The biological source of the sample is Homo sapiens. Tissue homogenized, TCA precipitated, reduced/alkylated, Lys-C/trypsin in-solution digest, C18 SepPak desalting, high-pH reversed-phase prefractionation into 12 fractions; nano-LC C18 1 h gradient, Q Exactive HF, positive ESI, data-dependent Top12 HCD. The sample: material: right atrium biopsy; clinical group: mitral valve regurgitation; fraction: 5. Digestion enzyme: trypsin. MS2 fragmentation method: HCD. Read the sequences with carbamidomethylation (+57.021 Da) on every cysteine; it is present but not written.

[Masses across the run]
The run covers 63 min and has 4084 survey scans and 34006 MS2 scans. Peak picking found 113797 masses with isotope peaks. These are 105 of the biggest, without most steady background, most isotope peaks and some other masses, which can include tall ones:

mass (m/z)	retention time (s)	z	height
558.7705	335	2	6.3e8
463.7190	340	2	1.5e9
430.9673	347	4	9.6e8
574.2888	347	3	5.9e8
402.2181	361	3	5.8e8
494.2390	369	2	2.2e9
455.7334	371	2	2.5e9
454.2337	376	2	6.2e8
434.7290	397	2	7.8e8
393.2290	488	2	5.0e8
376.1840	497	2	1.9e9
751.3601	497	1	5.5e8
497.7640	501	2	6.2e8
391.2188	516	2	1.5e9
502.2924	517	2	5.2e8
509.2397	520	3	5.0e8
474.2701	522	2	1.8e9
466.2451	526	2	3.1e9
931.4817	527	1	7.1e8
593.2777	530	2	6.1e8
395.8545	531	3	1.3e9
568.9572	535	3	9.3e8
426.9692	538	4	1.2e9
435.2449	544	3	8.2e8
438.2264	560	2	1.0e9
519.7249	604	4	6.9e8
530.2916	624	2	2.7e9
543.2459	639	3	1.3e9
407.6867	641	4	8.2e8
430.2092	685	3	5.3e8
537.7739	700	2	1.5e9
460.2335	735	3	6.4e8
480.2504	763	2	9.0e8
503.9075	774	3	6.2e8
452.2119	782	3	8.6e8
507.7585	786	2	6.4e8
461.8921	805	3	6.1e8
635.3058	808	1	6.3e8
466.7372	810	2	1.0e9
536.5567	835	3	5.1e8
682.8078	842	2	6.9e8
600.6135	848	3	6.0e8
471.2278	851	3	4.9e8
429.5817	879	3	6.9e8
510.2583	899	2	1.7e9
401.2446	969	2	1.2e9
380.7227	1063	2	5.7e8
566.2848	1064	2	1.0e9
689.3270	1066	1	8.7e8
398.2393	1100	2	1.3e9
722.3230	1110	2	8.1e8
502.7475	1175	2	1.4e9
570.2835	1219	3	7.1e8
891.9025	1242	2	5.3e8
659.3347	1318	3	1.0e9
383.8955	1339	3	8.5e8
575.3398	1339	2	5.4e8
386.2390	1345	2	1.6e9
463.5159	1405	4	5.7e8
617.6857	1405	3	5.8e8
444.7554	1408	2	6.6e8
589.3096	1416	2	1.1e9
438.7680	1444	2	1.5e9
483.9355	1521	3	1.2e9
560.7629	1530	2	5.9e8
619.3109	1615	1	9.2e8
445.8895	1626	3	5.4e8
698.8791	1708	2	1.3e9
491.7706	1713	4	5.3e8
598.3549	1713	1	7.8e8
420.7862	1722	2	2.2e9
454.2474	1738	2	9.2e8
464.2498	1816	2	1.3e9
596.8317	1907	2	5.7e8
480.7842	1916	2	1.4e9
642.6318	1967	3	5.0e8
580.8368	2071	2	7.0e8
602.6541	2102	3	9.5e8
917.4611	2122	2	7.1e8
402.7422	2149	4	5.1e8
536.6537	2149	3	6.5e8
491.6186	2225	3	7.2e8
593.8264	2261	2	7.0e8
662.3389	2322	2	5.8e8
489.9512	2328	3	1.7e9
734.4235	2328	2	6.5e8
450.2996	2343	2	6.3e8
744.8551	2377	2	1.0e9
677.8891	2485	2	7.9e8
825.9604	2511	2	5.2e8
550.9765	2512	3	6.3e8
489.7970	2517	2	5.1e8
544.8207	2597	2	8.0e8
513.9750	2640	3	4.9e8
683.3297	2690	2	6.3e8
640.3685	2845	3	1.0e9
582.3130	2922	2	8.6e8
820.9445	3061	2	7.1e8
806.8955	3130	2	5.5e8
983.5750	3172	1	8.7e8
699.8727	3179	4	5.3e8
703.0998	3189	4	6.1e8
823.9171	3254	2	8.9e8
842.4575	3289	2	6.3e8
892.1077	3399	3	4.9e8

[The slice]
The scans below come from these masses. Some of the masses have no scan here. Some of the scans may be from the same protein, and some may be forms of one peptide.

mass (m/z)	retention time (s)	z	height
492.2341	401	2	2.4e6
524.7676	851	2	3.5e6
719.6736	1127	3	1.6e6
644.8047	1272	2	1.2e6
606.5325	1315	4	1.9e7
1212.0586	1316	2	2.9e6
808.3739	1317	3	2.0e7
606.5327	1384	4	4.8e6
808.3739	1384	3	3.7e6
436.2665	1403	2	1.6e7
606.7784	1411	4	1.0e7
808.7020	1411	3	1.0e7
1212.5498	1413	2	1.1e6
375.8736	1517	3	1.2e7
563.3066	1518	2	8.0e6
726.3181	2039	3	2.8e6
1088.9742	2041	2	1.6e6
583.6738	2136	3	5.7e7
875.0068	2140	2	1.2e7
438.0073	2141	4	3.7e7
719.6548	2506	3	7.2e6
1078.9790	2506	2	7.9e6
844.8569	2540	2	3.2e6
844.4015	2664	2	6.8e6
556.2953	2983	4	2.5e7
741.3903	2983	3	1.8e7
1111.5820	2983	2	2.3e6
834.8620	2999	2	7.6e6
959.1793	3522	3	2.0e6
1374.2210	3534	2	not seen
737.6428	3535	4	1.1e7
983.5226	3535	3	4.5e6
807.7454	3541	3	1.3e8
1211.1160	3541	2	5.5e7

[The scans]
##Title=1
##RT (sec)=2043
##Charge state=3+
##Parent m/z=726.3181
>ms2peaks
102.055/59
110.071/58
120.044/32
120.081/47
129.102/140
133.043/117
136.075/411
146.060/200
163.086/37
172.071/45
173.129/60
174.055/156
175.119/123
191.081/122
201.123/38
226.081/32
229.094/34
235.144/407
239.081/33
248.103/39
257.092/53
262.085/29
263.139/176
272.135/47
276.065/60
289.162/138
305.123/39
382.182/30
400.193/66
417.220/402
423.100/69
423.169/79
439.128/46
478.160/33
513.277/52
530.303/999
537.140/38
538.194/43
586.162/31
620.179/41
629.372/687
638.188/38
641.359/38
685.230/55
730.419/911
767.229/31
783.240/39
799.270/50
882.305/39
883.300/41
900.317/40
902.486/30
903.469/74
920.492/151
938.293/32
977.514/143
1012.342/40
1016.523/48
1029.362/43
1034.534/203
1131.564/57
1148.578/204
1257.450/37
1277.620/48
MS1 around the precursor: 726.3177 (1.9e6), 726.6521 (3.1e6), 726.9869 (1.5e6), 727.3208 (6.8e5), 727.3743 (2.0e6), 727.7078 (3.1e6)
Match: VYCDM[Oxidation]NTENGGW[Trp->Kynurenin]TVIQNR
Certainty: probable, 90%
Annotation: y1 (175.119), y2 (289.162), y3 (417.220), y4 (530.303), y5 (629.372), y6 (730.419), y7 (920.492), y8 (977.514), y9 (1034.534), y10 (1148.578), y11 (1277.620), b2 (263.139), b3 (423.169), b4 (538.194), b5 (685.230), b6 (799.270), b7 (900.317), b8 (1029.362), b11 (1257.450), y2-NH3 (272.135), y3-NH3 (400.193), y4-NH3 (513.277), y7-H2O (902.486), y7-NH3 (903.469), y9-H2O (1016.523), b7-H2O (882.305), b7-NH3 (883.300), b8-NH3 (1012.342), a2 (235.144), internal-NG (172.071), internal-TV-CO (173.129), internal-TV (201.123), internal-NGG (229.094), internal-GW[Trp->Kynurenin] (248.103), internal-M[Oxidation]N (262.085), internal-CD (276.065), internal-GGW[Trp->Kynurenin] (305.123), internal-CDM[Oxidation] (423.100), internal-YCD (439.128), internal-DM[Oxidation]NT (478.160), internal-CDM[Oxidation]N (537.140), internal-YCDM[Oxidation] (586.162), imm E (102.055), imm C(cam) (133.043), imm Y (136.075)

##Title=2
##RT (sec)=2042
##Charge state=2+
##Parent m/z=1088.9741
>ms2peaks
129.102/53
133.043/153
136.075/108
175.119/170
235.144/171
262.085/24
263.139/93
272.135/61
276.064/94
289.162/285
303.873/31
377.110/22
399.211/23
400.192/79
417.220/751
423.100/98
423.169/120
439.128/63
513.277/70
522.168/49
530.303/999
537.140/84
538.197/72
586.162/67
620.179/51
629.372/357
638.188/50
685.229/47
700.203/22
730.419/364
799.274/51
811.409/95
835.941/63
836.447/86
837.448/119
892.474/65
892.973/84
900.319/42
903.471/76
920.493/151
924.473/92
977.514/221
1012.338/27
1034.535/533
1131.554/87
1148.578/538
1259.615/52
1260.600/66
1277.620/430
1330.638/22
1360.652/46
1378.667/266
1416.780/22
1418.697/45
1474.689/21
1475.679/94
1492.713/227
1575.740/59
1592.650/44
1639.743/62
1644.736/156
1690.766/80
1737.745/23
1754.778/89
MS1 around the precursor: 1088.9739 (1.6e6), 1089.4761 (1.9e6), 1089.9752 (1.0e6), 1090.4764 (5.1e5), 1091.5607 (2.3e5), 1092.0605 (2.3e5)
Same neutral mass as scan 1, in a different charge state and at about the same time. The peaks in common include that scan's y4, y5, y6, y7, y8, y9, y10 and y11.
Match: VYCDM[Oxidation]NTENGGW[Trp->Kynurenin]TVIQNR
Certainty: probable, 90%
Annotation: y1 (175.119), y2 (289.162), y3 (417.220), y4 (530.303), y5 (629.372), y6 (730.419), y7 (920.493), y8 (977.514), y9 (1034.535), y10 (1148.578), y11 (1277.620), y12 (1378.667), y13 (1492.713), y14 (1639.743), y15 (1754.778), b2 (263.139), b3 (423.169), b4 (538.197), b5 (685.229), b6 (799.274), b7 (900.319), y2-NH3 (272.135), y3-H2O (399.211), y3-NH3 (400.192), y4-NH3 (513.277), y7-NH3 (903.471), y10-NH3 (1131.554), y11-H2O (1259.615), y11-NH3 (1260.600), y12-H2O (1360.652), y13-H2O (1474.689), y13-NH3 (1475.679), y14-CH4SO (1575.740), y15-CH4SO (1690.766), y15-NH3 (1737.745), b8-NH3 (1012.338), a2 (235.144), internal-M[Oxidation]N (262.085), internal-CD (276.064), internal-DM[Oxidation]N (377.110), internal-CDM[Oxidation] (423.100), internal-YCD (439.128), internal-CDM[Oxidation]N (537.140), internal-YCDM[Oxidation] (586.162), imm C(cam) (133.043), imm Y (136.075)

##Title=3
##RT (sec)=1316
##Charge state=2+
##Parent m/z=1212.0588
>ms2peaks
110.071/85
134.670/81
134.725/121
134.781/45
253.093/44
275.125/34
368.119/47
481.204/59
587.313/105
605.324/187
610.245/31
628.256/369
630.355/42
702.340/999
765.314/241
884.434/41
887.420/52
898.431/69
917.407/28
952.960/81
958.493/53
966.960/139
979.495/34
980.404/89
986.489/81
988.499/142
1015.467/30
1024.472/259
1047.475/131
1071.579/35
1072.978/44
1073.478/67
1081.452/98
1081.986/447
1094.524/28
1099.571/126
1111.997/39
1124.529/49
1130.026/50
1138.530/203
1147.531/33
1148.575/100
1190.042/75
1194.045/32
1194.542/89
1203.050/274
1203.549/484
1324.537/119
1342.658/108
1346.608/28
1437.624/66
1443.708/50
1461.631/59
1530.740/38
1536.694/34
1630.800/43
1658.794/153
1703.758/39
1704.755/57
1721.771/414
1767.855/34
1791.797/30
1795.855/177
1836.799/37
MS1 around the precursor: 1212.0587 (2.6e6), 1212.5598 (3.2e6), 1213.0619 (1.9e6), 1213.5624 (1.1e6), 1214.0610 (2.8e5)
Match: TVETRDGQVINETSQHHDDLE
Certainty: secure, 99%
Annotation: y5 (628.256), y6 (765.314), y8 (980.404), y9 (1081.452), y11 (1324.537), y12 (1437.624), y13 (1536.694), y15 (1721.771), y16 (1836.799), y18 2+ (1047.475), y19 2+ (1111.997), b5 (587.313), b6 (702.340), b8 (887.420), b9 (986.489), b10 (1099.571), b12 (1342.658), b13 (1443.708), b14 (1530.740), b15 (1658.794), b16 (1795.855), b16 2+ (898.431), b17 2+ (966.960), b18 2+ (1024.472), b19 2+ (1081.986), b20 2+ (1138.530), y5-H2O (610.245), y15-H2O (1703.758), y15-NH3 (1704.755), b18-H2O 2+ (1015.467), b19-H2O 2+ (1072.978), b19-NH3 2+ (1073.478), a9 (958.493), a10 (1071.579), a15 (1630.800), a16 (1767.855), prec-H2O 2+ (1203.050), prec-NH3 2+ (1203.549), internal-HD (253.093), internal-HH (275.125), internal-HDD (368.119), internal-HDDL (481.204), imm H (110.071)

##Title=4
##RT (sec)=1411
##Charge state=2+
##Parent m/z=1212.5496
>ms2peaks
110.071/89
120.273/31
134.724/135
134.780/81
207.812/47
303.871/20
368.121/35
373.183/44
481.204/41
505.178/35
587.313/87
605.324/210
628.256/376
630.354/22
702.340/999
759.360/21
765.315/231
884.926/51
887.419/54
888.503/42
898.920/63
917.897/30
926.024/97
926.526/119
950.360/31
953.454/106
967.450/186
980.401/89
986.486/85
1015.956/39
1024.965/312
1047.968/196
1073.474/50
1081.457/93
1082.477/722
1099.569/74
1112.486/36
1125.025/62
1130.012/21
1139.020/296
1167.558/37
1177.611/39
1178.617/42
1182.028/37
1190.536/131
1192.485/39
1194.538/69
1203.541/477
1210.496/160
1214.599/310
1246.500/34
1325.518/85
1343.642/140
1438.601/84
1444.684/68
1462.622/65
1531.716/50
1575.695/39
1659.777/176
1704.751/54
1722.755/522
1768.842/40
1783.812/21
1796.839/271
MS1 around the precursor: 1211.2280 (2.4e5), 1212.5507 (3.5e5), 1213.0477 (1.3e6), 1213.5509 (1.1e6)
Relative to scan 3, the neutral mass is about 0.98 Da heavier. The peaks in common include scan 3's b6, b8, b9, b10, y5, y6, y8 and y9. Moved by the same mass: scan 3's b12 to 1343.642, b13 to 1444.684, b14 to 1531.716, b15 to 1659.777, b16 to 1796.839.
Match: TVETRDGQVIN[Deamidated]ETSQHHDDLE
Certainty: secure, 99%
Annotation: y5 (628.256), y6 (765.315), y8 (980.401), y9 (1081.457), y10 (1210.496), y11 (1325.518), y12 (1438.601), y15 (1722.755), y18 2+ (1047.968), y19 2+ (1112.486), b5 (587.313), b6 (702.340), b7 (759.360), b8 (887.419), b9 (986.486), b10 (1099.569), b11 (1214.599), b12 (1343.642), b13 (1444.684), b14 (1531.716), b15 (1659.777), b16 (1796.839), b16 2+ (898.920), b17 2+ (967.450), b18 2+ (1024.965), b19 2+ (1082.477), b20 2+ (1139.020), y10-H2O (1192.485), y15-H2O (1704.751), b18-H2O 2+ (1015.956), b19-H2O 2+ (1073.474), b20-H2O 2+ (1130.012), a16 (1768.842), prec-H2O 2+ (1203.541), internal-HDD (368.121), internal-TRD (373.183), internal-HDDL (481.204), internal-HHDD (505.178), imm H (110.071)

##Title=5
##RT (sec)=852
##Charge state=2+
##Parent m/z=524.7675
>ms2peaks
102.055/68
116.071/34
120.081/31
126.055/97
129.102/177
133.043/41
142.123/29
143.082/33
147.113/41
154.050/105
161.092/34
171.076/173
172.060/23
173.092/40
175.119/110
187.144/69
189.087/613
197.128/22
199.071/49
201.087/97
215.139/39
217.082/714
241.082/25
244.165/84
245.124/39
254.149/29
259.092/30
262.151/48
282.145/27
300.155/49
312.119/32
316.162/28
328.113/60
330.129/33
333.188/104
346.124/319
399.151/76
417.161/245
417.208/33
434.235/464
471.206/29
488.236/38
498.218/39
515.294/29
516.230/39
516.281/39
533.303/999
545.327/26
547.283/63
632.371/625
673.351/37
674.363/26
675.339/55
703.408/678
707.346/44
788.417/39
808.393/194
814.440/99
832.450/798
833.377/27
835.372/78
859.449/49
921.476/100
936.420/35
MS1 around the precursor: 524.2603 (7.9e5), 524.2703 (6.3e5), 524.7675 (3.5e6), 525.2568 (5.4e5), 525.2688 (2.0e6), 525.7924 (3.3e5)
Match: SEEAVVTASR
Certainty: secure, 99%
Annotation: y1 (175.119), y2 (262.151), y3 (333.188), y4 (434.235), y5 (533.303), y6 (632.371), y7 (703.408), y8 (832.450), b2 (217.082), b3 (346.124), b4 (417.161), b5 (516.230), y2-NH3 (245.124), y3-NH3 (316.162), y4-NH3 (417.208), y5-H2O (515.294), y5-NH3 (516.281), y8-H2O (814.440), b2-H2O (199.071), b3-H2O (328.113), b4-H2O (399.151), b5-H2O (498.218), a2 (189.087), a5 (488.236), internal-TA (173.092), internal-EA (201.087), internal-EE-H2O (241.082), internal-EE (259.092), internal-EAV-H2O (282.145), internal-EAV (300.155), internal-EEA-H2O (312.119), internal-EEA (330.129), imm E (102.055)

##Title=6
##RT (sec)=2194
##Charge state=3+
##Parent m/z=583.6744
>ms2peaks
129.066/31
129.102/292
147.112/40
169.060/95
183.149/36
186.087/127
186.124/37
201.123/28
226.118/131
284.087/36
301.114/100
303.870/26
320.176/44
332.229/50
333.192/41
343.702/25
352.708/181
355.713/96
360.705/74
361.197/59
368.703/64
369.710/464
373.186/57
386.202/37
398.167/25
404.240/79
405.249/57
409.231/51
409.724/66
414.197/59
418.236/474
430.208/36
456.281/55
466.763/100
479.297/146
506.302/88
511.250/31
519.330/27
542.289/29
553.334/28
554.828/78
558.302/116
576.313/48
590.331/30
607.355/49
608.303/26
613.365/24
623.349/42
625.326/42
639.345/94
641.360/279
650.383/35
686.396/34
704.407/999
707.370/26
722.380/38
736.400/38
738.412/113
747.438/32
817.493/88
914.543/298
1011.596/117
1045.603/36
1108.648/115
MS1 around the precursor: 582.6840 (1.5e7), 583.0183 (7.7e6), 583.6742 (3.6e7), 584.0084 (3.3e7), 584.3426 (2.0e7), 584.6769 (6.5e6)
Match: GQDIKVPPPLPQFGKK
Certainty: secure, 99%
Annotation: y1 (147.112), y3 (332.229), y4 (479.297), y5 (607.355), y6 (704.407), y6 2+ (352.708), y7 (817.493), y8 (914.543), y9 (1011.596), y9 2+ (506.302), y10 (1108.648), y10 2+ (554.828), b2 (186.087), b3 (301.114), b4 (414.197), b5 (542.289), b6 (641.360), b7 (738.412), b7 2+ (369.710), b8 2+ (418.236), b9 2+ (466.763), b10 (1045.603), y1-H2O (129.102), y5-NH3 (590.331), b2-NH3 (169.060), b3-NH3 (284.087), b6-H2O (623.349), b7-H2O 2+ (360.705), b7-NH3 2+ (361.197), b8-H2O 2+ (409.231), b8-NH3 2+ (409.724), a4 (386.202), a6 (613.365), internal-GK (186.124), internal-PQ (226.118), internal-FGK (333.192), internal-PQF (373.186), internal-PPPL (405.249), internal-PQFG (430.208), internal-DIKV (456.281), internal-PQFGK (558.302)

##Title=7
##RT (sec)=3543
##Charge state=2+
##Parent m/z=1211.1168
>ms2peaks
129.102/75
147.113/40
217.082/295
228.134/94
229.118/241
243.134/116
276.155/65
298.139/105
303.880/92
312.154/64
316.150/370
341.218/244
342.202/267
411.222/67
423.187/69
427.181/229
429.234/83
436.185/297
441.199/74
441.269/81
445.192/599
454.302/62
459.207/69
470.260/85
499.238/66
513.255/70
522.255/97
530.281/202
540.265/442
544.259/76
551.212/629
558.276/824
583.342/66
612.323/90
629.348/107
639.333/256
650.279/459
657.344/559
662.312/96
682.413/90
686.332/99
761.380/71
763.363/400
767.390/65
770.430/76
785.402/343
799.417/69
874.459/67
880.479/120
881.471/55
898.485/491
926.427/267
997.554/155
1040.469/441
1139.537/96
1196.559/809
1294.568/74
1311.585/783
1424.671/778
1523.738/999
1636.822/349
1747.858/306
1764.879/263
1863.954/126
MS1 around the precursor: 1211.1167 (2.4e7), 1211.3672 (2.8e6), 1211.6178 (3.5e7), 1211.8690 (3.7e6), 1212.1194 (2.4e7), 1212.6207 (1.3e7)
Match: SEVELVQIVIDGVNYLVDCEK
Certainty: secure, 99%
Annotation: y1 (147.113), y2 (276.155), y3 (436.185), y4 (551.212), y5 (650.279), y6 (763.363), y7 (926.427), y8 (1040.469), y9 (1139.537), y10 (1196.559), y11 (1311.585), y12 (1424.671), y13 (1523.738), y14 (1636.822), y15 (1764.879), y16 (1863.954), b2 (217.082), b3 (316.150), b4 (445.192), b5 (558.276), b6 (657.344), b7 (785.402), b8 (898.485), b9 (997.554), y1-H2O (129.102), y11-NH3 (1294.568), y15-NH3 (1747.858), b3-H2O (298.139), b4-H2O (427.181), b5-H2O (540.265), b6-H2O (639.333), b7-H2O (767.390), b8-H2O (880.479), a5 (530.281), a6 (629.348), internal-VQ (228.134), internal-EV (229.118), internal-EL (243.134), internal-LVQ (341.218), internal-VEL (342.202), internal-VELV (441.269), internal-LVQI (454.302), internal-ELVQ (470.260)

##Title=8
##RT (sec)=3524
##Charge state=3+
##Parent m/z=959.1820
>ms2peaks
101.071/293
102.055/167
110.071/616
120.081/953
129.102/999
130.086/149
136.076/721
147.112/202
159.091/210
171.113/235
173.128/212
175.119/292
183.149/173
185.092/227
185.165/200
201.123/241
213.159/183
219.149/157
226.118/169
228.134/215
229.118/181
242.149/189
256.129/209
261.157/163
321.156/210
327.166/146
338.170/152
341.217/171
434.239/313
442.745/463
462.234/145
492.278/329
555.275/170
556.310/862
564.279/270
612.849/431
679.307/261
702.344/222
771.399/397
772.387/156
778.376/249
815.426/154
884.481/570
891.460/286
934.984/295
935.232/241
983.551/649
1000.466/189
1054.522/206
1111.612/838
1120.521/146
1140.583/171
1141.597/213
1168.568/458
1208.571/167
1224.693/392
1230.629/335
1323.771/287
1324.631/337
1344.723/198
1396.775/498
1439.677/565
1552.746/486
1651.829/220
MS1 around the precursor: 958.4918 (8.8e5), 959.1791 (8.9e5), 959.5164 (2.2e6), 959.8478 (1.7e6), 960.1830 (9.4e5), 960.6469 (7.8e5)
Match: IGRSEVELVQIVIDGVNYLVDCEKK
Certainty: secure, 99%
Annotation: y1 (147.112), y4 (564.279), y5 (679.307), y6 (778.376), y7 (891.460), y8 (1054.522), y9 (1168.568), y12 (1439.677), y14 (1651.829), b2 (171.113), b7 (771.399), b8 (884.481), b8 2+ (442.745), b9 (983.551), b9 2+ (492.278), b10 (1111.612), b10 2+ (556.310), b11 (1224.693), b11 2+ (612.849), b12 (1323.771), y1-H2O (129.102), y1-NH3 (130.086), internal-LV-CO (185.165), internal-EV-CO (201.123), internal-LV (213.159), internal-VQ (228.134), internal-EV (229.118), internal-QI (242.149), internal-LVQ (341.217), imm Q (101.071), imm E (102.055), imm Y (136.076)

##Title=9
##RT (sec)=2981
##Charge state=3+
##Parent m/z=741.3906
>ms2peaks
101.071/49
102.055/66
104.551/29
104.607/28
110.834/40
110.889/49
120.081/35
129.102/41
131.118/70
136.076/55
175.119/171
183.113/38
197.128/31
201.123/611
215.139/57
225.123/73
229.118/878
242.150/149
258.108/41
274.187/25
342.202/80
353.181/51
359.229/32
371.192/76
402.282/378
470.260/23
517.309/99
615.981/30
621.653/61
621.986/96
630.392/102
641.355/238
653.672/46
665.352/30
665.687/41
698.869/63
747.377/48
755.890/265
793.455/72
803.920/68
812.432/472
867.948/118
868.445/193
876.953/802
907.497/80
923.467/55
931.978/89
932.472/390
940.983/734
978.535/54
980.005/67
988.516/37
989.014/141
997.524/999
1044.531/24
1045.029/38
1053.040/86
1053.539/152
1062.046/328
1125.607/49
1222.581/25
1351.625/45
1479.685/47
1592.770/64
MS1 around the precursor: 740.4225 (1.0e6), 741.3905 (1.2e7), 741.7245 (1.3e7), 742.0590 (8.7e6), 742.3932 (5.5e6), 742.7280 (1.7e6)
Match: VELQELNDRFANYIDKVR
Certainty: secure, 99%
Annotation: y1 (175.119), y2 (274.187), y3 (402.282), y4 (517.309), y5 (630.392), y6 (793.455), y7 (907.497), y8 (978.535), y9 (1125.607), y10 2+ (641.355), y11 2+ (698.869), y12 2+ (755.890), y13 2+ (812.432), y14 2+ (876.953), y15 2+ (940.983), y16 2+ (997.524), y16 3+ (665.352), y17 2+ (1062.046), b2 (229.118), b3 (342.202), b4 (470.260), b13 (1592.770), y12-NH3 2+ (747.377), y13-NH3 2+ (803.920), y14-H2O 2+ (867.948), y14-NH3 2+ (868.445), y15-H2O 2+ (931.978), y15-NH3 2+ (932.472), y16-H2O 2+ (988.516), y16-NH3 2+ (989.014), y17-H2O 2+ (1053.040), y17-NH3 2+ (1053.539), a2 (201.123), internal-LQ (242.150), internal-QE (258.108), internal-ELQ-H2O (353.181), internal-ELQ (371.192), imm Q (101.071), imm E (102.055), imm F (120.081), imm Y (136.076), y16 3+ isotope (665.687)

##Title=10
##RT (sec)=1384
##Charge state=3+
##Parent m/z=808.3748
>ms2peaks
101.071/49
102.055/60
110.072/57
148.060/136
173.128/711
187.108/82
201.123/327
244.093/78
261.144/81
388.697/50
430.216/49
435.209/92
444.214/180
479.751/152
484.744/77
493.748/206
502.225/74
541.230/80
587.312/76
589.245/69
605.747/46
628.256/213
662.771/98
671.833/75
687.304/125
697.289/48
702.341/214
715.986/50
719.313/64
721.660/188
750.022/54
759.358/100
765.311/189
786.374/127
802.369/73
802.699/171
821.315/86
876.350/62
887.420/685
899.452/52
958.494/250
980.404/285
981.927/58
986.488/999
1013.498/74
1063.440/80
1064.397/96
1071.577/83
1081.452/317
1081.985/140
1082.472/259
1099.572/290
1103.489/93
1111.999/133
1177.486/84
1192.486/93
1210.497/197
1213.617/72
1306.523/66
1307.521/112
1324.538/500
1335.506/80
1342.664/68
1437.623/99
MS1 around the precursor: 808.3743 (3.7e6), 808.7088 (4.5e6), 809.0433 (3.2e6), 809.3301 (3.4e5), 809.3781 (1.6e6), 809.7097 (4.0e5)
The same neutral mass as scan 3, at another charge. Shared peaks include scan 3's b19 2+, y5, y6, y8, y9, y11, y12 and y19 2+.
Match: TVETRDGQVINETSQHHDDLE
Certainty: secure, 99%
Annotation: y1 (148.060), y2 (261.144), y5 (628.256), y6 (765.311), y8 (980.404), y9 (1081.452), y9 2+ (541.230), y10 (1210.497), y10 2+ (605.747), y11 (1324.538), y11 2+ (662.771), y12 (1437.623), y12 2+ (719.313), y19 2+ (1111.999), b2 (201.123), b5 (587.312), b6 (702.341), b7 (759.358), b8 (887.420), b8 2+ (444.214), b9 (986.488), b9 2+ (493.748), b10 (1099.572), b11 (1213.617), b12 (1342.664), b12 2+ (671.833), b19 2+ (1081.985), y7-NH3 (876.350), y9-H2O (1063.440), y10-H2O (1192.486), y11-H2O (1306.523), y11-NH3 (1307.521), y19-NH3 2+ (1103.489), b8-H2O 2+ (435.209), b9-H2O 2+ (484.744), a2 (173.128), a9 (958.494), a10 (1071.577), prec-H2O 3+ (802.369), prec-NH3 3+ (802.699), internal-NE (244.093), internal-ETRD (502.225), imm Q (101.071), imm E (102.055), imm H (110.072)

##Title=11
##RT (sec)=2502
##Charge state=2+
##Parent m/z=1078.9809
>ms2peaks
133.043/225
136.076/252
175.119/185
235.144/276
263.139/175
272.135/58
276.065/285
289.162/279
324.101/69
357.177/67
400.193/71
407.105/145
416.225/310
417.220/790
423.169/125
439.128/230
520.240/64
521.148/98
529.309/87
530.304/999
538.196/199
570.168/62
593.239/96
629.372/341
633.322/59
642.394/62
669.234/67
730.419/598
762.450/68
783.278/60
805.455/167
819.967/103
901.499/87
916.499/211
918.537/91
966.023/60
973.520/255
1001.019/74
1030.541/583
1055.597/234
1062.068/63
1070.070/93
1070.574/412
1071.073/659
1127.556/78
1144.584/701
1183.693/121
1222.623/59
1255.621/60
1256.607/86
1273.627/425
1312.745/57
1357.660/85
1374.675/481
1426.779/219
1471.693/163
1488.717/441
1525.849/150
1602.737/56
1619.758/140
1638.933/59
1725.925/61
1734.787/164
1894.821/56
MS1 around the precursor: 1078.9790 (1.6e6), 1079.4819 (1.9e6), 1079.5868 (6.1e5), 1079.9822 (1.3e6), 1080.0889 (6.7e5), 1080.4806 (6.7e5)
Compared with scan 1, this peptide measures about 19.99 Da lighter. The peaks in common include that scan's b3, b4, y1, y2, y3, y4, y5 and y6.
Match: VYCDMNTENGGWTVIQNR
Certainty: secure, 99%
Annotation: y1 (175.119), y2 (289.162), y3 (417.220), y4 (530.304), y5 (629.372), y6 (730.419), y7 (916.499), y8 (973.520), y9 (1030.541), y10 (1144.584), y11 (1273.627), y12 (1374.675), y13 (1488.717), y14 (1619.758), y15 (1734.787), y16 (1894.821), b2 (263.139), b3 (423.169), b4 (538.196), b5 (669.234), b6 (783.278), y2-NH3 (272.135), y3-NH3 (400.193), y10-NH3 (1127.556), y11-H2O (1255.621), y11-NH3 (1256.607), y12-NH3 (1357.660), y13-NH3 (1471.693), y14-NH3 (1602.737), a2 (235.144), internal-CD (276.065), internal-YC (324.101), internal-CDM (407.105), internal-YCD (439.128), internal-CDMN (521.148), internal-YCDM (570.168), imm C(cam) (133.043), imm Y (136.076)

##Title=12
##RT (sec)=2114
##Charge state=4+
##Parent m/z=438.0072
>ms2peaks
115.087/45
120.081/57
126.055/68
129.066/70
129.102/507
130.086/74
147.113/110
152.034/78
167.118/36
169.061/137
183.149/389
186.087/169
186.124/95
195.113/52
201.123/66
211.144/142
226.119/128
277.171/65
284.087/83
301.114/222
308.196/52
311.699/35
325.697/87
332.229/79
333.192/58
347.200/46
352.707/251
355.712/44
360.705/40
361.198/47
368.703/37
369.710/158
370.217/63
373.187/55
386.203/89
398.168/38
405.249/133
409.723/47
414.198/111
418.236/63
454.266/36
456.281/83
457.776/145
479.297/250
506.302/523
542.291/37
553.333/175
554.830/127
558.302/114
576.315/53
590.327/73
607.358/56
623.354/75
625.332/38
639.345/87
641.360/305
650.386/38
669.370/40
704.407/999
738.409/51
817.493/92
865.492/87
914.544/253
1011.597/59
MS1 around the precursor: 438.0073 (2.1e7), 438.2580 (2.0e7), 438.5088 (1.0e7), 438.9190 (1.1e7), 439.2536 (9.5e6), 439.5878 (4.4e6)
Same neutral mass as scan 6, at another charge. The peaks in common include scan 6's y5, y6, y6 2+, y7, y8, y9, y9 2+ and y10 2+.
Match: GQDIKVPPPLPQFGKK
Certainty: secure, 99%
Annotation: y1 (147.113), y3 (332.229), y4 (479.297), y5 (607.358), y6 (704.407), y6 2+ (352.707), y7 (817.493), y8 (914.544), y8 2+ (457.776), y9 (1011.597), y9 2+ (506.302), y10 2+ (554.830), y10 3+ (370.217), b2 (186.087), b3 (301.114), b4 (414.198), b5 (542.291), b6 (641.360), b7 (738.409), b7 2+ (369.710), b8 2+ (418.236), y1-H2O (129.102), y1-NH3 (130.086), y5-NH3 (590.327), b2-NH3 (169.061), b3-NH3 (284.087), b6-H2O (623.354), b7-H2O 2+ (360.705), b7-NH3 2+ (361.198), b8-NH3 2+ (409.723), a4 (386.203), internal-PP-CO (167.118), internal-PL-CO (183.149), internal-GK (186.124), internal-PP (195.113), internal-PL (211.144), internal-PQ (226.119), internal-PPL (308.196), internal-FGK (333.192), internal-PQF (373.187), internal-PPPL (405.249), internal-DIKV (456.281), internal-PQFGK (558.302), imm F (120.081)

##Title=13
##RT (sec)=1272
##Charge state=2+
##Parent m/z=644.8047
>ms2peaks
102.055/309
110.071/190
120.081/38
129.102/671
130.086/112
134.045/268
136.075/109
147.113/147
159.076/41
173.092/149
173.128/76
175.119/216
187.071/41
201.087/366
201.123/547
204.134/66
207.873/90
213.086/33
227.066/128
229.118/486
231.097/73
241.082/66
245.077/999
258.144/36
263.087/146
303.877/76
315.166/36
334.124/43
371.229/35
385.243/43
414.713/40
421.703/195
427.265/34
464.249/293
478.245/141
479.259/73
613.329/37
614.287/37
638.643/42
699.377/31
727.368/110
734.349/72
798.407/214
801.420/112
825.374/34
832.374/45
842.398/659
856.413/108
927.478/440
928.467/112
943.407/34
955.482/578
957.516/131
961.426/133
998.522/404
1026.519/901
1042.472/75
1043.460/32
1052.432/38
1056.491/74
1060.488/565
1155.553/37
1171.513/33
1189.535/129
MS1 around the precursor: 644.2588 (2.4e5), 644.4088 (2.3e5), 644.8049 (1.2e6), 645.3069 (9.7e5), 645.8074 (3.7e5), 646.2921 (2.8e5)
Match: VEVERDNLAED
Certainty: secure, 99%
Annotation: y1 (134.045), y2 (263.087), y3 (334.124), y7 (832.374), y8 (961.426), y9 (1060.488), y10 (1189.535), b2 (229.118), b5 (613.329), b7 (842.398), b7 2+ (421.703), b8 (955.482), b8 2+ (478.245), b9 (1026.519), b10 (1155.553), y2-H2O (245.077), y8-H2O (943.407), y9-H2O (1042.472), y9-NH3 (1043.460), y10-H2O (1171.513), b7-NH3 (825.374), a2 (201.123), a9 (998.522), internal-AE-CO (173.092), internal-AE (201.087), imm E (102.055)

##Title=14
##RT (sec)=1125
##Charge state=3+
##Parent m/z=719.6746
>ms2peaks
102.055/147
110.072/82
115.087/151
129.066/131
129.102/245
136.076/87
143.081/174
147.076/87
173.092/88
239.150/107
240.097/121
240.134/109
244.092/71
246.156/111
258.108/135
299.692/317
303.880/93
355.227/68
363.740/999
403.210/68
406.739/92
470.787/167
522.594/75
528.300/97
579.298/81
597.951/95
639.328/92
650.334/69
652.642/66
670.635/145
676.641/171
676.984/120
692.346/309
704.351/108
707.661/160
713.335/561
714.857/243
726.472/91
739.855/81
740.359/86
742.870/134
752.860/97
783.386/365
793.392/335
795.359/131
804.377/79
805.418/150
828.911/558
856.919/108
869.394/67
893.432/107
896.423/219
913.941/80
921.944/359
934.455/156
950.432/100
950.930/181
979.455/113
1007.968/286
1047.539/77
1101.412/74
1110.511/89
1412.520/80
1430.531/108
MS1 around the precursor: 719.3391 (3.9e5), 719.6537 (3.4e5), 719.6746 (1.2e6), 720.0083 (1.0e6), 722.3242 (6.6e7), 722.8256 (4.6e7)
Match: AAGDGEATTPEERESPTVSPR
Certainty: probable, 90%
Annotation: y10 2+ (579.298), y12 2+ (692.346), y13 2+ (742.870), y14 2+ (793.392), y15 2+ (828.911), y16 2+ (893.432), y17 2+ (921.944), y18 2+ (979.455), y19 2+ (1007.968), b2 (143.081), a2 (115.087), internal-GEA-H2O (240.097), internal-AGD (244.092), internal-GEA (258.108), imm E (102.055)

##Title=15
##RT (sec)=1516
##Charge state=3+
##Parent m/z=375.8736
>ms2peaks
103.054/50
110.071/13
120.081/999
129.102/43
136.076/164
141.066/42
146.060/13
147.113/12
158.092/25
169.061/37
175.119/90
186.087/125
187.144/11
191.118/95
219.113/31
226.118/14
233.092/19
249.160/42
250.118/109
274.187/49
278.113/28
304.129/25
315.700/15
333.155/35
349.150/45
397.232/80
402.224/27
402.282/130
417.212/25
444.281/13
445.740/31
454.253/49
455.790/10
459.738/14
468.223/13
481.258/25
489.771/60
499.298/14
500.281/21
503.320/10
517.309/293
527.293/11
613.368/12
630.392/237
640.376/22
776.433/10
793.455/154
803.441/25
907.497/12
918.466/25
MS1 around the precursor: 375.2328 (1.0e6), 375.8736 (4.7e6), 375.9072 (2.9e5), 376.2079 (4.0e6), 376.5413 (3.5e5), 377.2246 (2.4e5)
Against scan 9, this peptide measures about 1096.55 Da lighter. Recurring here: scan 9's y1, y2, y3, y4, y5, y6 and y7.
Match: FANYIDKVR
Certainty: secure, 99%
Annotation: y1 (175.119), y2 (274.187), y3 (402.282), y4 (517.309), y5 (630.392), y5 2+ (315.700), y6 (793.455), y6 2+ (397.232), y7 (907.497), y7 2+ (454.253), y8 2+ (489.771), b2 (219.113), b3 (333.155), y1-NH3 (158.092), y4-H2O (499.298), y4-NH3 (500.281), y5-NH3 (613.368), y6-NH3 (776.433), y7-NH3 2+ (445.740), y8-NH3 2+ (481.258), a2 (191.118), internal-AN (186.087), internal-NY-CO (250.118), internal-NY (278.113), internal-ANY (349.150), imm F (120.081), imm Y (136.076)

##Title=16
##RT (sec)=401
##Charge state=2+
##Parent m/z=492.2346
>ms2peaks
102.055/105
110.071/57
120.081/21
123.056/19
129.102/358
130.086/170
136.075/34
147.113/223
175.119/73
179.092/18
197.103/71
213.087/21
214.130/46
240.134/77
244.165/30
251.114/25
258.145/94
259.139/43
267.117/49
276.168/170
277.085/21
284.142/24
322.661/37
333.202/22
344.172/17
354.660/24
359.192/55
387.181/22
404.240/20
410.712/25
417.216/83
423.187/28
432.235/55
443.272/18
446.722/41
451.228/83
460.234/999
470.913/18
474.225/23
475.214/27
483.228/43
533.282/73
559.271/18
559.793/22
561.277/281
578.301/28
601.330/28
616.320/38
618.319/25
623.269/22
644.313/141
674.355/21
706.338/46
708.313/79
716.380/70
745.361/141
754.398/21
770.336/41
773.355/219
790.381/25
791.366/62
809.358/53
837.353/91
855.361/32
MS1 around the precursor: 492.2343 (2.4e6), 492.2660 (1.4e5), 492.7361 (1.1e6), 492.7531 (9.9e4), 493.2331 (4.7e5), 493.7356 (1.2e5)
Match: GRFAEM[Oxidation]EK
Certainty: secure, 99%
Annotation: y1 (147.113), y3 (423.187), y5 (623.269), y6 (770.336), b2 (214.130), b4 (432.235), b5 (561.277), b6 (708.313), b6 2+ (354.660), b7 (837.353), y1-H2O (129.102), y1-NH3 (130.086), y2-H2O (258.145), y3-CH4SO (359.192), y5-CH4SO (559.271), y6-CH4SO (706.338), b2-NH3 (197.103), b3-NH3 (344.172), b6-CH4SO (644.313), b7-CH4SO (773.355), a3 (333.202), a4 (404.240), a5 (533.282), a7 (809.358), prec-CH4SO 2+ (460.234), prec-H2O 2+ (483.228), imm E (102.055), imm F (120.081)

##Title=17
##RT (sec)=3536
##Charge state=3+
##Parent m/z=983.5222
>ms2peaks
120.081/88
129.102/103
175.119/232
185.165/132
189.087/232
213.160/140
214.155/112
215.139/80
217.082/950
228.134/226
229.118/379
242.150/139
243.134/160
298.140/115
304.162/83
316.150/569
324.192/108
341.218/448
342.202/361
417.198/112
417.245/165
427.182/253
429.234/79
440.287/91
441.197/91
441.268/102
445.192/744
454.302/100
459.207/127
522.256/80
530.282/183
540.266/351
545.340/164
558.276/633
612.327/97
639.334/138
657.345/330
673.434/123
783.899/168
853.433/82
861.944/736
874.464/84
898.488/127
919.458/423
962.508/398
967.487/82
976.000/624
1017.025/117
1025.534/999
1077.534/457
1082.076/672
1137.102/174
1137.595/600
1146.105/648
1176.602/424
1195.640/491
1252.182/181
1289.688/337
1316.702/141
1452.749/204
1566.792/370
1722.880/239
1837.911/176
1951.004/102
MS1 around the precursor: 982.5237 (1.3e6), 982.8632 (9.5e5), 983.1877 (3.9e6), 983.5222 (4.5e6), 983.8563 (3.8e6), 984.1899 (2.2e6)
Match: SEVELVQIVIDGVNYLVDCEKKLER as its M+1 isotope
Certainty: secure, 99%
Annotation: y1 (175.119), y2 (304.162), y3 (417.245), y4 (545.340), y5 (673.434), y7 (962.508), y8 (1077.534), y9 (1176.602), y10 (1289.688), y11 (1452.749), y12 (1566.792), y12 2+ (783.899), y14 (1722.880), y14 2+ (861.944), y15 (1837.911), y15 2+ (919.458), y16 (1951.004), y16 2+ (976.000), y17 2+ (1025.534), y18 2+ (1082.076), y19 2+ (1146.105), y20 2+ (1195.640), y21 2+ (1252.182), y22 2+ (1316.702), b2 (217.082), b3 (316.150), b4 (445.192), b5 (558.276), b6 (657.345), b8 (898.488), y14-NH3 2+ (853.433), y16-NH3 2+ (967.487), y17-NH3 2+ (1017.025), y19-H2O 2+ (1137.102), y19-NH3 2+ (1137.595), b3-H2O (298.140), b4-H2O (427.182), b5-H2O (540.266), b6-H2O (639.334), a2 (189.087), a4 (417.198), a5 (530.282), internal-LV-CO (185.165), internal-LV (213.160), internal-QI-CO (214.155), internal-EL-CO (215.139), internal-VQ (228.134), internal-EV (229.118), internal-QI (242.150), internal-EL (243.134), internal-VEL-H2O (324.192), internal-LVQ (341.218), internal-VEL (342.202), internal-VQIV (440.287), internal-VELV (441.268), internal-LVQI (454.302)

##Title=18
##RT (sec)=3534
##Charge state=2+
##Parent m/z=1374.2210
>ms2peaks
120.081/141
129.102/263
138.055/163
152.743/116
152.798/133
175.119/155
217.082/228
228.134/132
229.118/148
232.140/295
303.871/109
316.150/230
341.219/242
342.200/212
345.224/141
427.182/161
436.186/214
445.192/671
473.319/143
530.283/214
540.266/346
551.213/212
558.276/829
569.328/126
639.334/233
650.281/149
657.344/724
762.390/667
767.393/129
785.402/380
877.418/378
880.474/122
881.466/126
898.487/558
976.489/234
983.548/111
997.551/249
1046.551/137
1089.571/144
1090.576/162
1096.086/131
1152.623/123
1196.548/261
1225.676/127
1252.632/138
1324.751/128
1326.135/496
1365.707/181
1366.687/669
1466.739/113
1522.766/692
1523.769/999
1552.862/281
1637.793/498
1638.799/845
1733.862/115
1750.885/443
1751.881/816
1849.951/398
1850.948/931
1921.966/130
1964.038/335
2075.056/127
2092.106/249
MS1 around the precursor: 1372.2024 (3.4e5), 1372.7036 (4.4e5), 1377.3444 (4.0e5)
Compared with scan 8, this peptide measures about 128.10 Da lighter. Shared peaks include scan 8's b9. Moved by the same mass: that scan's y4 to 436.186 (y3 here), y5 to 551.213 (y4 here), y6 to 650.281 (y5 here).
Match: IGRSEVELVQIVIDGVNYLVDCEK
Certainty: probable, 85%
Lower-ranked matches: something unlisted [outside chance, 15%]
Annotation: y3 (436.186), y4 (551.213), y5 (650.281), y10 (1196.548), b9 (983.548), y1-H2O (129.102), prec-NH3 2+ (1365.707)

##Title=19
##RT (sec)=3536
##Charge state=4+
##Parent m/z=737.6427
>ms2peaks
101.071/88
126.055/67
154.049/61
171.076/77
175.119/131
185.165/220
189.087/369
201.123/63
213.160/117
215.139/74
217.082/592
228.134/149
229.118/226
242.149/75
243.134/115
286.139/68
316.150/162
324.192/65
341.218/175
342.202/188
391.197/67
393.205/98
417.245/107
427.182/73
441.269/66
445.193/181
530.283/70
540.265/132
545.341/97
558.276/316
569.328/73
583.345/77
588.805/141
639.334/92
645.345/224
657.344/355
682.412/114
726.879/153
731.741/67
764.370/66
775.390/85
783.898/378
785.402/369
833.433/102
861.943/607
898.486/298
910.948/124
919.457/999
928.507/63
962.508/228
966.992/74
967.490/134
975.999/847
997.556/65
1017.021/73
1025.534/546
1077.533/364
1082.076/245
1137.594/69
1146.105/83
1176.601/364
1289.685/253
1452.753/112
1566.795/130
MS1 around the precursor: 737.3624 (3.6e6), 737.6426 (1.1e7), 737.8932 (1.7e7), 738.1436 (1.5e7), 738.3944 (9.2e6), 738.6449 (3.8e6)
Against scan 7, the neutral mass is about 526.32 Da heavier. The peaks in common include that scan's b2, b3, b4, b5, b6, b7, b8 and b9. Shifted by that mass: scan 7's y3 to 962.508 (y7 here), y4 to 1077.533 (y8 here), y5 to 1176.601 (y9 here), y6 to 1289.685 (y10 here), y7 to 1452.753 (y11 here).
Match: SEVELVQIVIDGVNYLVDCEKKLER
Certainty: secure, 99%
Annotation: y1 (175.119), y3 (417.245), y4 (545.341), y7 (962.508), y8 (1077.533), y9 (1176.601), y9 2+ (588.805), y10 (1289.685), y10 2+ (645.345), y11 (1452.753), y11 2+ (726.879), y12 (1566.795), y12 2+ (783.898), y13 2+ (833.433), y14 2+ (861.943), y15 2+ (919.457), y16 2+ (975.999), y17 2+ (1025.534), y18 2+ (1082.076), y19 2+ (1146.105), b2 (217.082), b3 (316.150), b4 (445.193), b5 (558.276), b6 (657.344), b7 (785.402), b8 (898.486), b9 (997.556), y12-NH3 2+ (775.390), y15-NH3 2+ (910.948), y16-H2O 2+ (966.992), y16-NH3 2+ (967.490), y17-NH3 2+ (1017.021), y19-NH3 2+ (1137.594), b4-H2O (427.182), b5-H2O (540.265), b6-H2O (639.334), a2 (189.087), a5 (530.283), internal-LV-CO (185.165), internal-EV-CO (201.123), internal-LV (213.160), internal-EL-CO (215.139), internal-VQ (228.134), internal-EV (229.118), internal-QI (242.149), internal-EL (243.134), internal-IDG (286.139), internal-VEL-H2O (324.192), internal-LVQ (341.218), internal-VEL (342.202), internal-NYL (391.197), internal-VELV (441.269), imm Q (101.071)

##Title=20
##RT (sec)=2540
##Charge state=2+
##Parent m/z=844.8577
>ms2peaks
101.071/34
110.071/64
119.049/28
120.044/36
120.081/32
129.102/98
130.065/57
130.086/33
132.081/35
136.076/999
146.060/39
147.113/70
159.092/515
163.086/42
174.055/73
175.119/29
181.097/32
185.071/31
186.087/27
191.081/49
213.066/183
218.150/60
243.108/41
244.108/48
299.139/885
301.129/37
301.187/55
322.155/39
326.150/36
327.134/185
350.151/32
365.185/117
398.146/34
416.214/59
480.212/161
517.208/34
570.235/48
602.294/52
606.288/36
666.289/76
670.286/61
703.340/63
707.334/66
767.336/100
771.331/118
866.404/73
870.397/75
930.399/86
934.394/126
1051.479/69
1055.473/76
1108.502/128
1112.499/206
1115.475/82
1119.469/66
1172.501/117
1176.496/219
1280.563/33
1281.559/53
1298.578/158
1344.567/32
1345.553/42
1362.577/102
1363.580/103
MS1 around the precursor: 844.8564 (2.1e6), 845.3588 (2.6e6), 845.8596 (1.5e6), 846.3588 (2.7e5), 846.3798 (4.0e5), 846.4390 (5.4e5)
Match: YYWGGQYTW[Trp->Kynurenin]DM[Oxidation]AK
Certainty: favoured, 75%
Lower-ranked matches: YYW[Trp->Kynurenin]GGQYTWDM[Oxidation]AK [outside chance, 10%]; something unlisted [outside chance, 15%]
Annotation for the first candidate: y1 (147.113), y2 (218.150), y3 (365.185), y4 (480.212), y5 (670.286), y6 (771.331), y7 (934.394), y9 (1119.469), y10 (1176.496), y11 (1362.577), b2 (327.134), b4 (570.235), y1-H2O (129.102), y1-NH3 (130.086), y3-CH4SO (301.187), y4-CH4SO (416.214), y5-CH4SO (606.288), y6-CH4SO (707.334), y7-CH4SO (870.397), y9-CH4SO (1055.473), y10-CH4SO (1112.499), y11-CH4SO (1298.578), y11-H2O (1344.567), y11-NH3 (1345.553), a2 (299.139), internal-GQ (186.087), internal-GGQ (243.108), internal-WG (244.108), internal-WGG (301.129), internal-YW-CO (322.155), internal-YW (350.151), imm Q (101.071), imm Y (136.076), imm W (159.092), y11 isotope (1363.580)

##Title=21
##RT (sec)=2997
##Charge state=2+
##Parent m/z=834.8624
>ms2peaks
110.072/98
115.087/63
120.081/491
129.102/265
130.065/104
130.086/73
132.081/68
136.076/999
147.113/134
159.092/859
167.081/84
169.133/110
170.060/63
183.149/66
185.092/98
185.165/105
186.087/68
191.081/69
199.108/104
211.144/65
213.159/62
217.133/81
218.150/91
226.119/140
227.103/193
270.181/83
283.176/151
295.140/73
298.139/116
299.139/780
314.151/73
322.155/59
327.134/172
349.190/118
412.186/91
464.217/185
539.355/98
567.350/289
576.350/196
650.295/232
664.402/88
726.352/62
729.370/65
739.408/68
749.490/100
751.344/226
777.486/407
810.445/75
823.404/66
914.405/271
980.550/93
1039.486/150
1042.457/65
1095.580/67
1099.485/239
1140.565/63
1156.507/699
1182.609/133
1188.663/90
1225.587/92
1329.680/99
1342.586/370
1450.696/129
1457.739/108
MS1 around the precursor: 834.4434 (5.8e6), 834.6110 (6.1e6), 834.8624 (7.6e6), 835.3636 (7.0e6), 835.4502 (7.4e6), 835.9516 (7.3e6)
Match: YYWGGQYTWDMAK
Certainty: secure, 99%
Annotation: y1 (147.113), y2 (218.150), y3 (349.190), y4 (464.217), y5 (650.295), y6 (751.344), y7 (914.405), y8 (1042.457), y9 (1099.485), y10 (1156.507), y11 (1342.586), b2 (327.134), y1-H2O (129.102), y1-NH3 (130.086), a2 (299.139), internal-GQ (186.087), imm Y (136.076), imm W (159.092)

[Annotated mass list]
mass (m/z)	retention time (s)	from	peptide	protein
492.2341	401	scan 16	GRFAEM[Oxidation]EK	NEXN
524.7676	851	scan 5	SEEAVVTASR	ALPK3
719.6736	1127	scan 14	AAGDGEATTPEERESPTVSPR	ALPK3
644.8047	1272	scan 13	VEVERDNLAED	VIM
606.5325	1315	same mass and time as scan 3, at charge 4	TVETRDGQVINETSQHHDDLE	VIM
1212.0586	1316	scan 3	TVETRDGQVINETSQHHDDLE	VIM
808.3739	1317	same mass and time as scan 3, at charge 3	TVETRDGQVINETSQHHDDLE	VIM
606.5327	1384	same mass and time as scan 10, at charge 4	TVETRDGQVINETSQHHDDLE	VIM
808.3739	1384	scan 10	TVETRDGQVINETSQHHDDLE	VIM
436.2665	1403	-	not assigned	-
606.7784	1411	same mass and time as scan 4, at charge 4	TVETRDGQVIN[Deamidated]ETSQHHDDLE	VIM
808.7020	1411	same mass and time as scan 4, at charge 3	TVETRDGQVIN[Deamidated]ETSQHHDDLE	VIM
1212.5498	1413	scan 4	TVETRDGQVIN[Deamidated]ETSQHHDDLE	VIM
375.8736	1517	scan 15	FANYIDKVR	VIM
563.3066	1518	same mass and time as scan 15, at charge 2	FANYIDKVR	VIM
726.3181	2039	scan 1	VYCDM[Oxidation]NTENGGW[Trp->Kynurenin]TVIQNR	FGB
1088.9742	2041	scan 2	VYCDM[Oxidation]NTENGGW[Trp->Kynurenin]TVIQNR	FGB
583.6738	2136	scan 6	GQDIKVPPPLPQFGKK	CKMT2
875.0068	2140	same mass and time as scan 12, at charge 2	GQDIKVPPPLPQFGKK	CKMT2
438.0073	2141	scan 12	GQDIKVPPPLPQFGKK	CKMT2
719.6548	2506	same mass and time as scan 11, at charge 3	VYCDMNTENGGWTVIQNR	FGB
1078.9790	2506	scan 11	VYCDMNTENGGWTVIQNR	FGB
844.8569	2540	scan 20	YYWGGQYTW[Trp->Kynurenin]DM[Oxidation]AK (site uncertain)	FGB
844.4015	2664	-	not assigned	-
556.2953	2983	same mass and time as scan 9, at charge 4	VELQELNDRFANYIDKVR	VIM
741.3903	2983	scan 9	VELQELNDRFANYIDKVR	VIM
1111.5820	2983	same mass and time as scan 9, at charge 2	VELQELNDRFANYIDKVR	VIM
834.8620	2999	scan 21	YYWGGQYTWDMAK	FGB
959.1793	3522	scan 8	IGRSEVELVQIVIDGVNYLVDCEKK	CKMT2
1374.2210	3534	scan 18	IGRSEVELVQIVIDGVNYLVDCEK	CKMT2
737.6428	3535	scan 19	SEVELVQIVIDGVNYLVDCEKKLER	CKMT2
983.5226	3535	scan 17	SEVELVQIVIDGVNYLVDCEKKLER as its M+1 isotope	CKMT2
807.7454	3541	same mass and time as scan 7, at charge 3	SEVELVQIVIDGVNYLVDCEK	CKMT2
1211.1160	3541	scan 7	SEVELVQIVIDGVNYLVDCEK	CKMT2

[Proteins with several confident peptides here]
- Scans 1, 2, 11, 20 and 21: 2 peptides of Fibrinogen beta chain (FGB, P02675). These scans cover residues 268-285 and 446-458 of its 491 residues.
- Scans 3, 4, 9, 10, 13 and 15: 4 peptides of Vimentin (VIM, P08670). These scans cover residues 105-122, 171-181 and 446-466 of its 466 residues.
- Scans 5 and 14: 2 peptides of Alpha-protein kinase 3 (ALPK3, Q96L96). These scans cover residues 775-784 and 1174-1194 of its 1705 residues.
- Scans 6, 7, 8, 12, 17, 18 and 19: 5 peptides of Creatine kinase S-type, mitochondrial (CKMT2, P17540). These scans cover residues 376-419 of its 419 residues.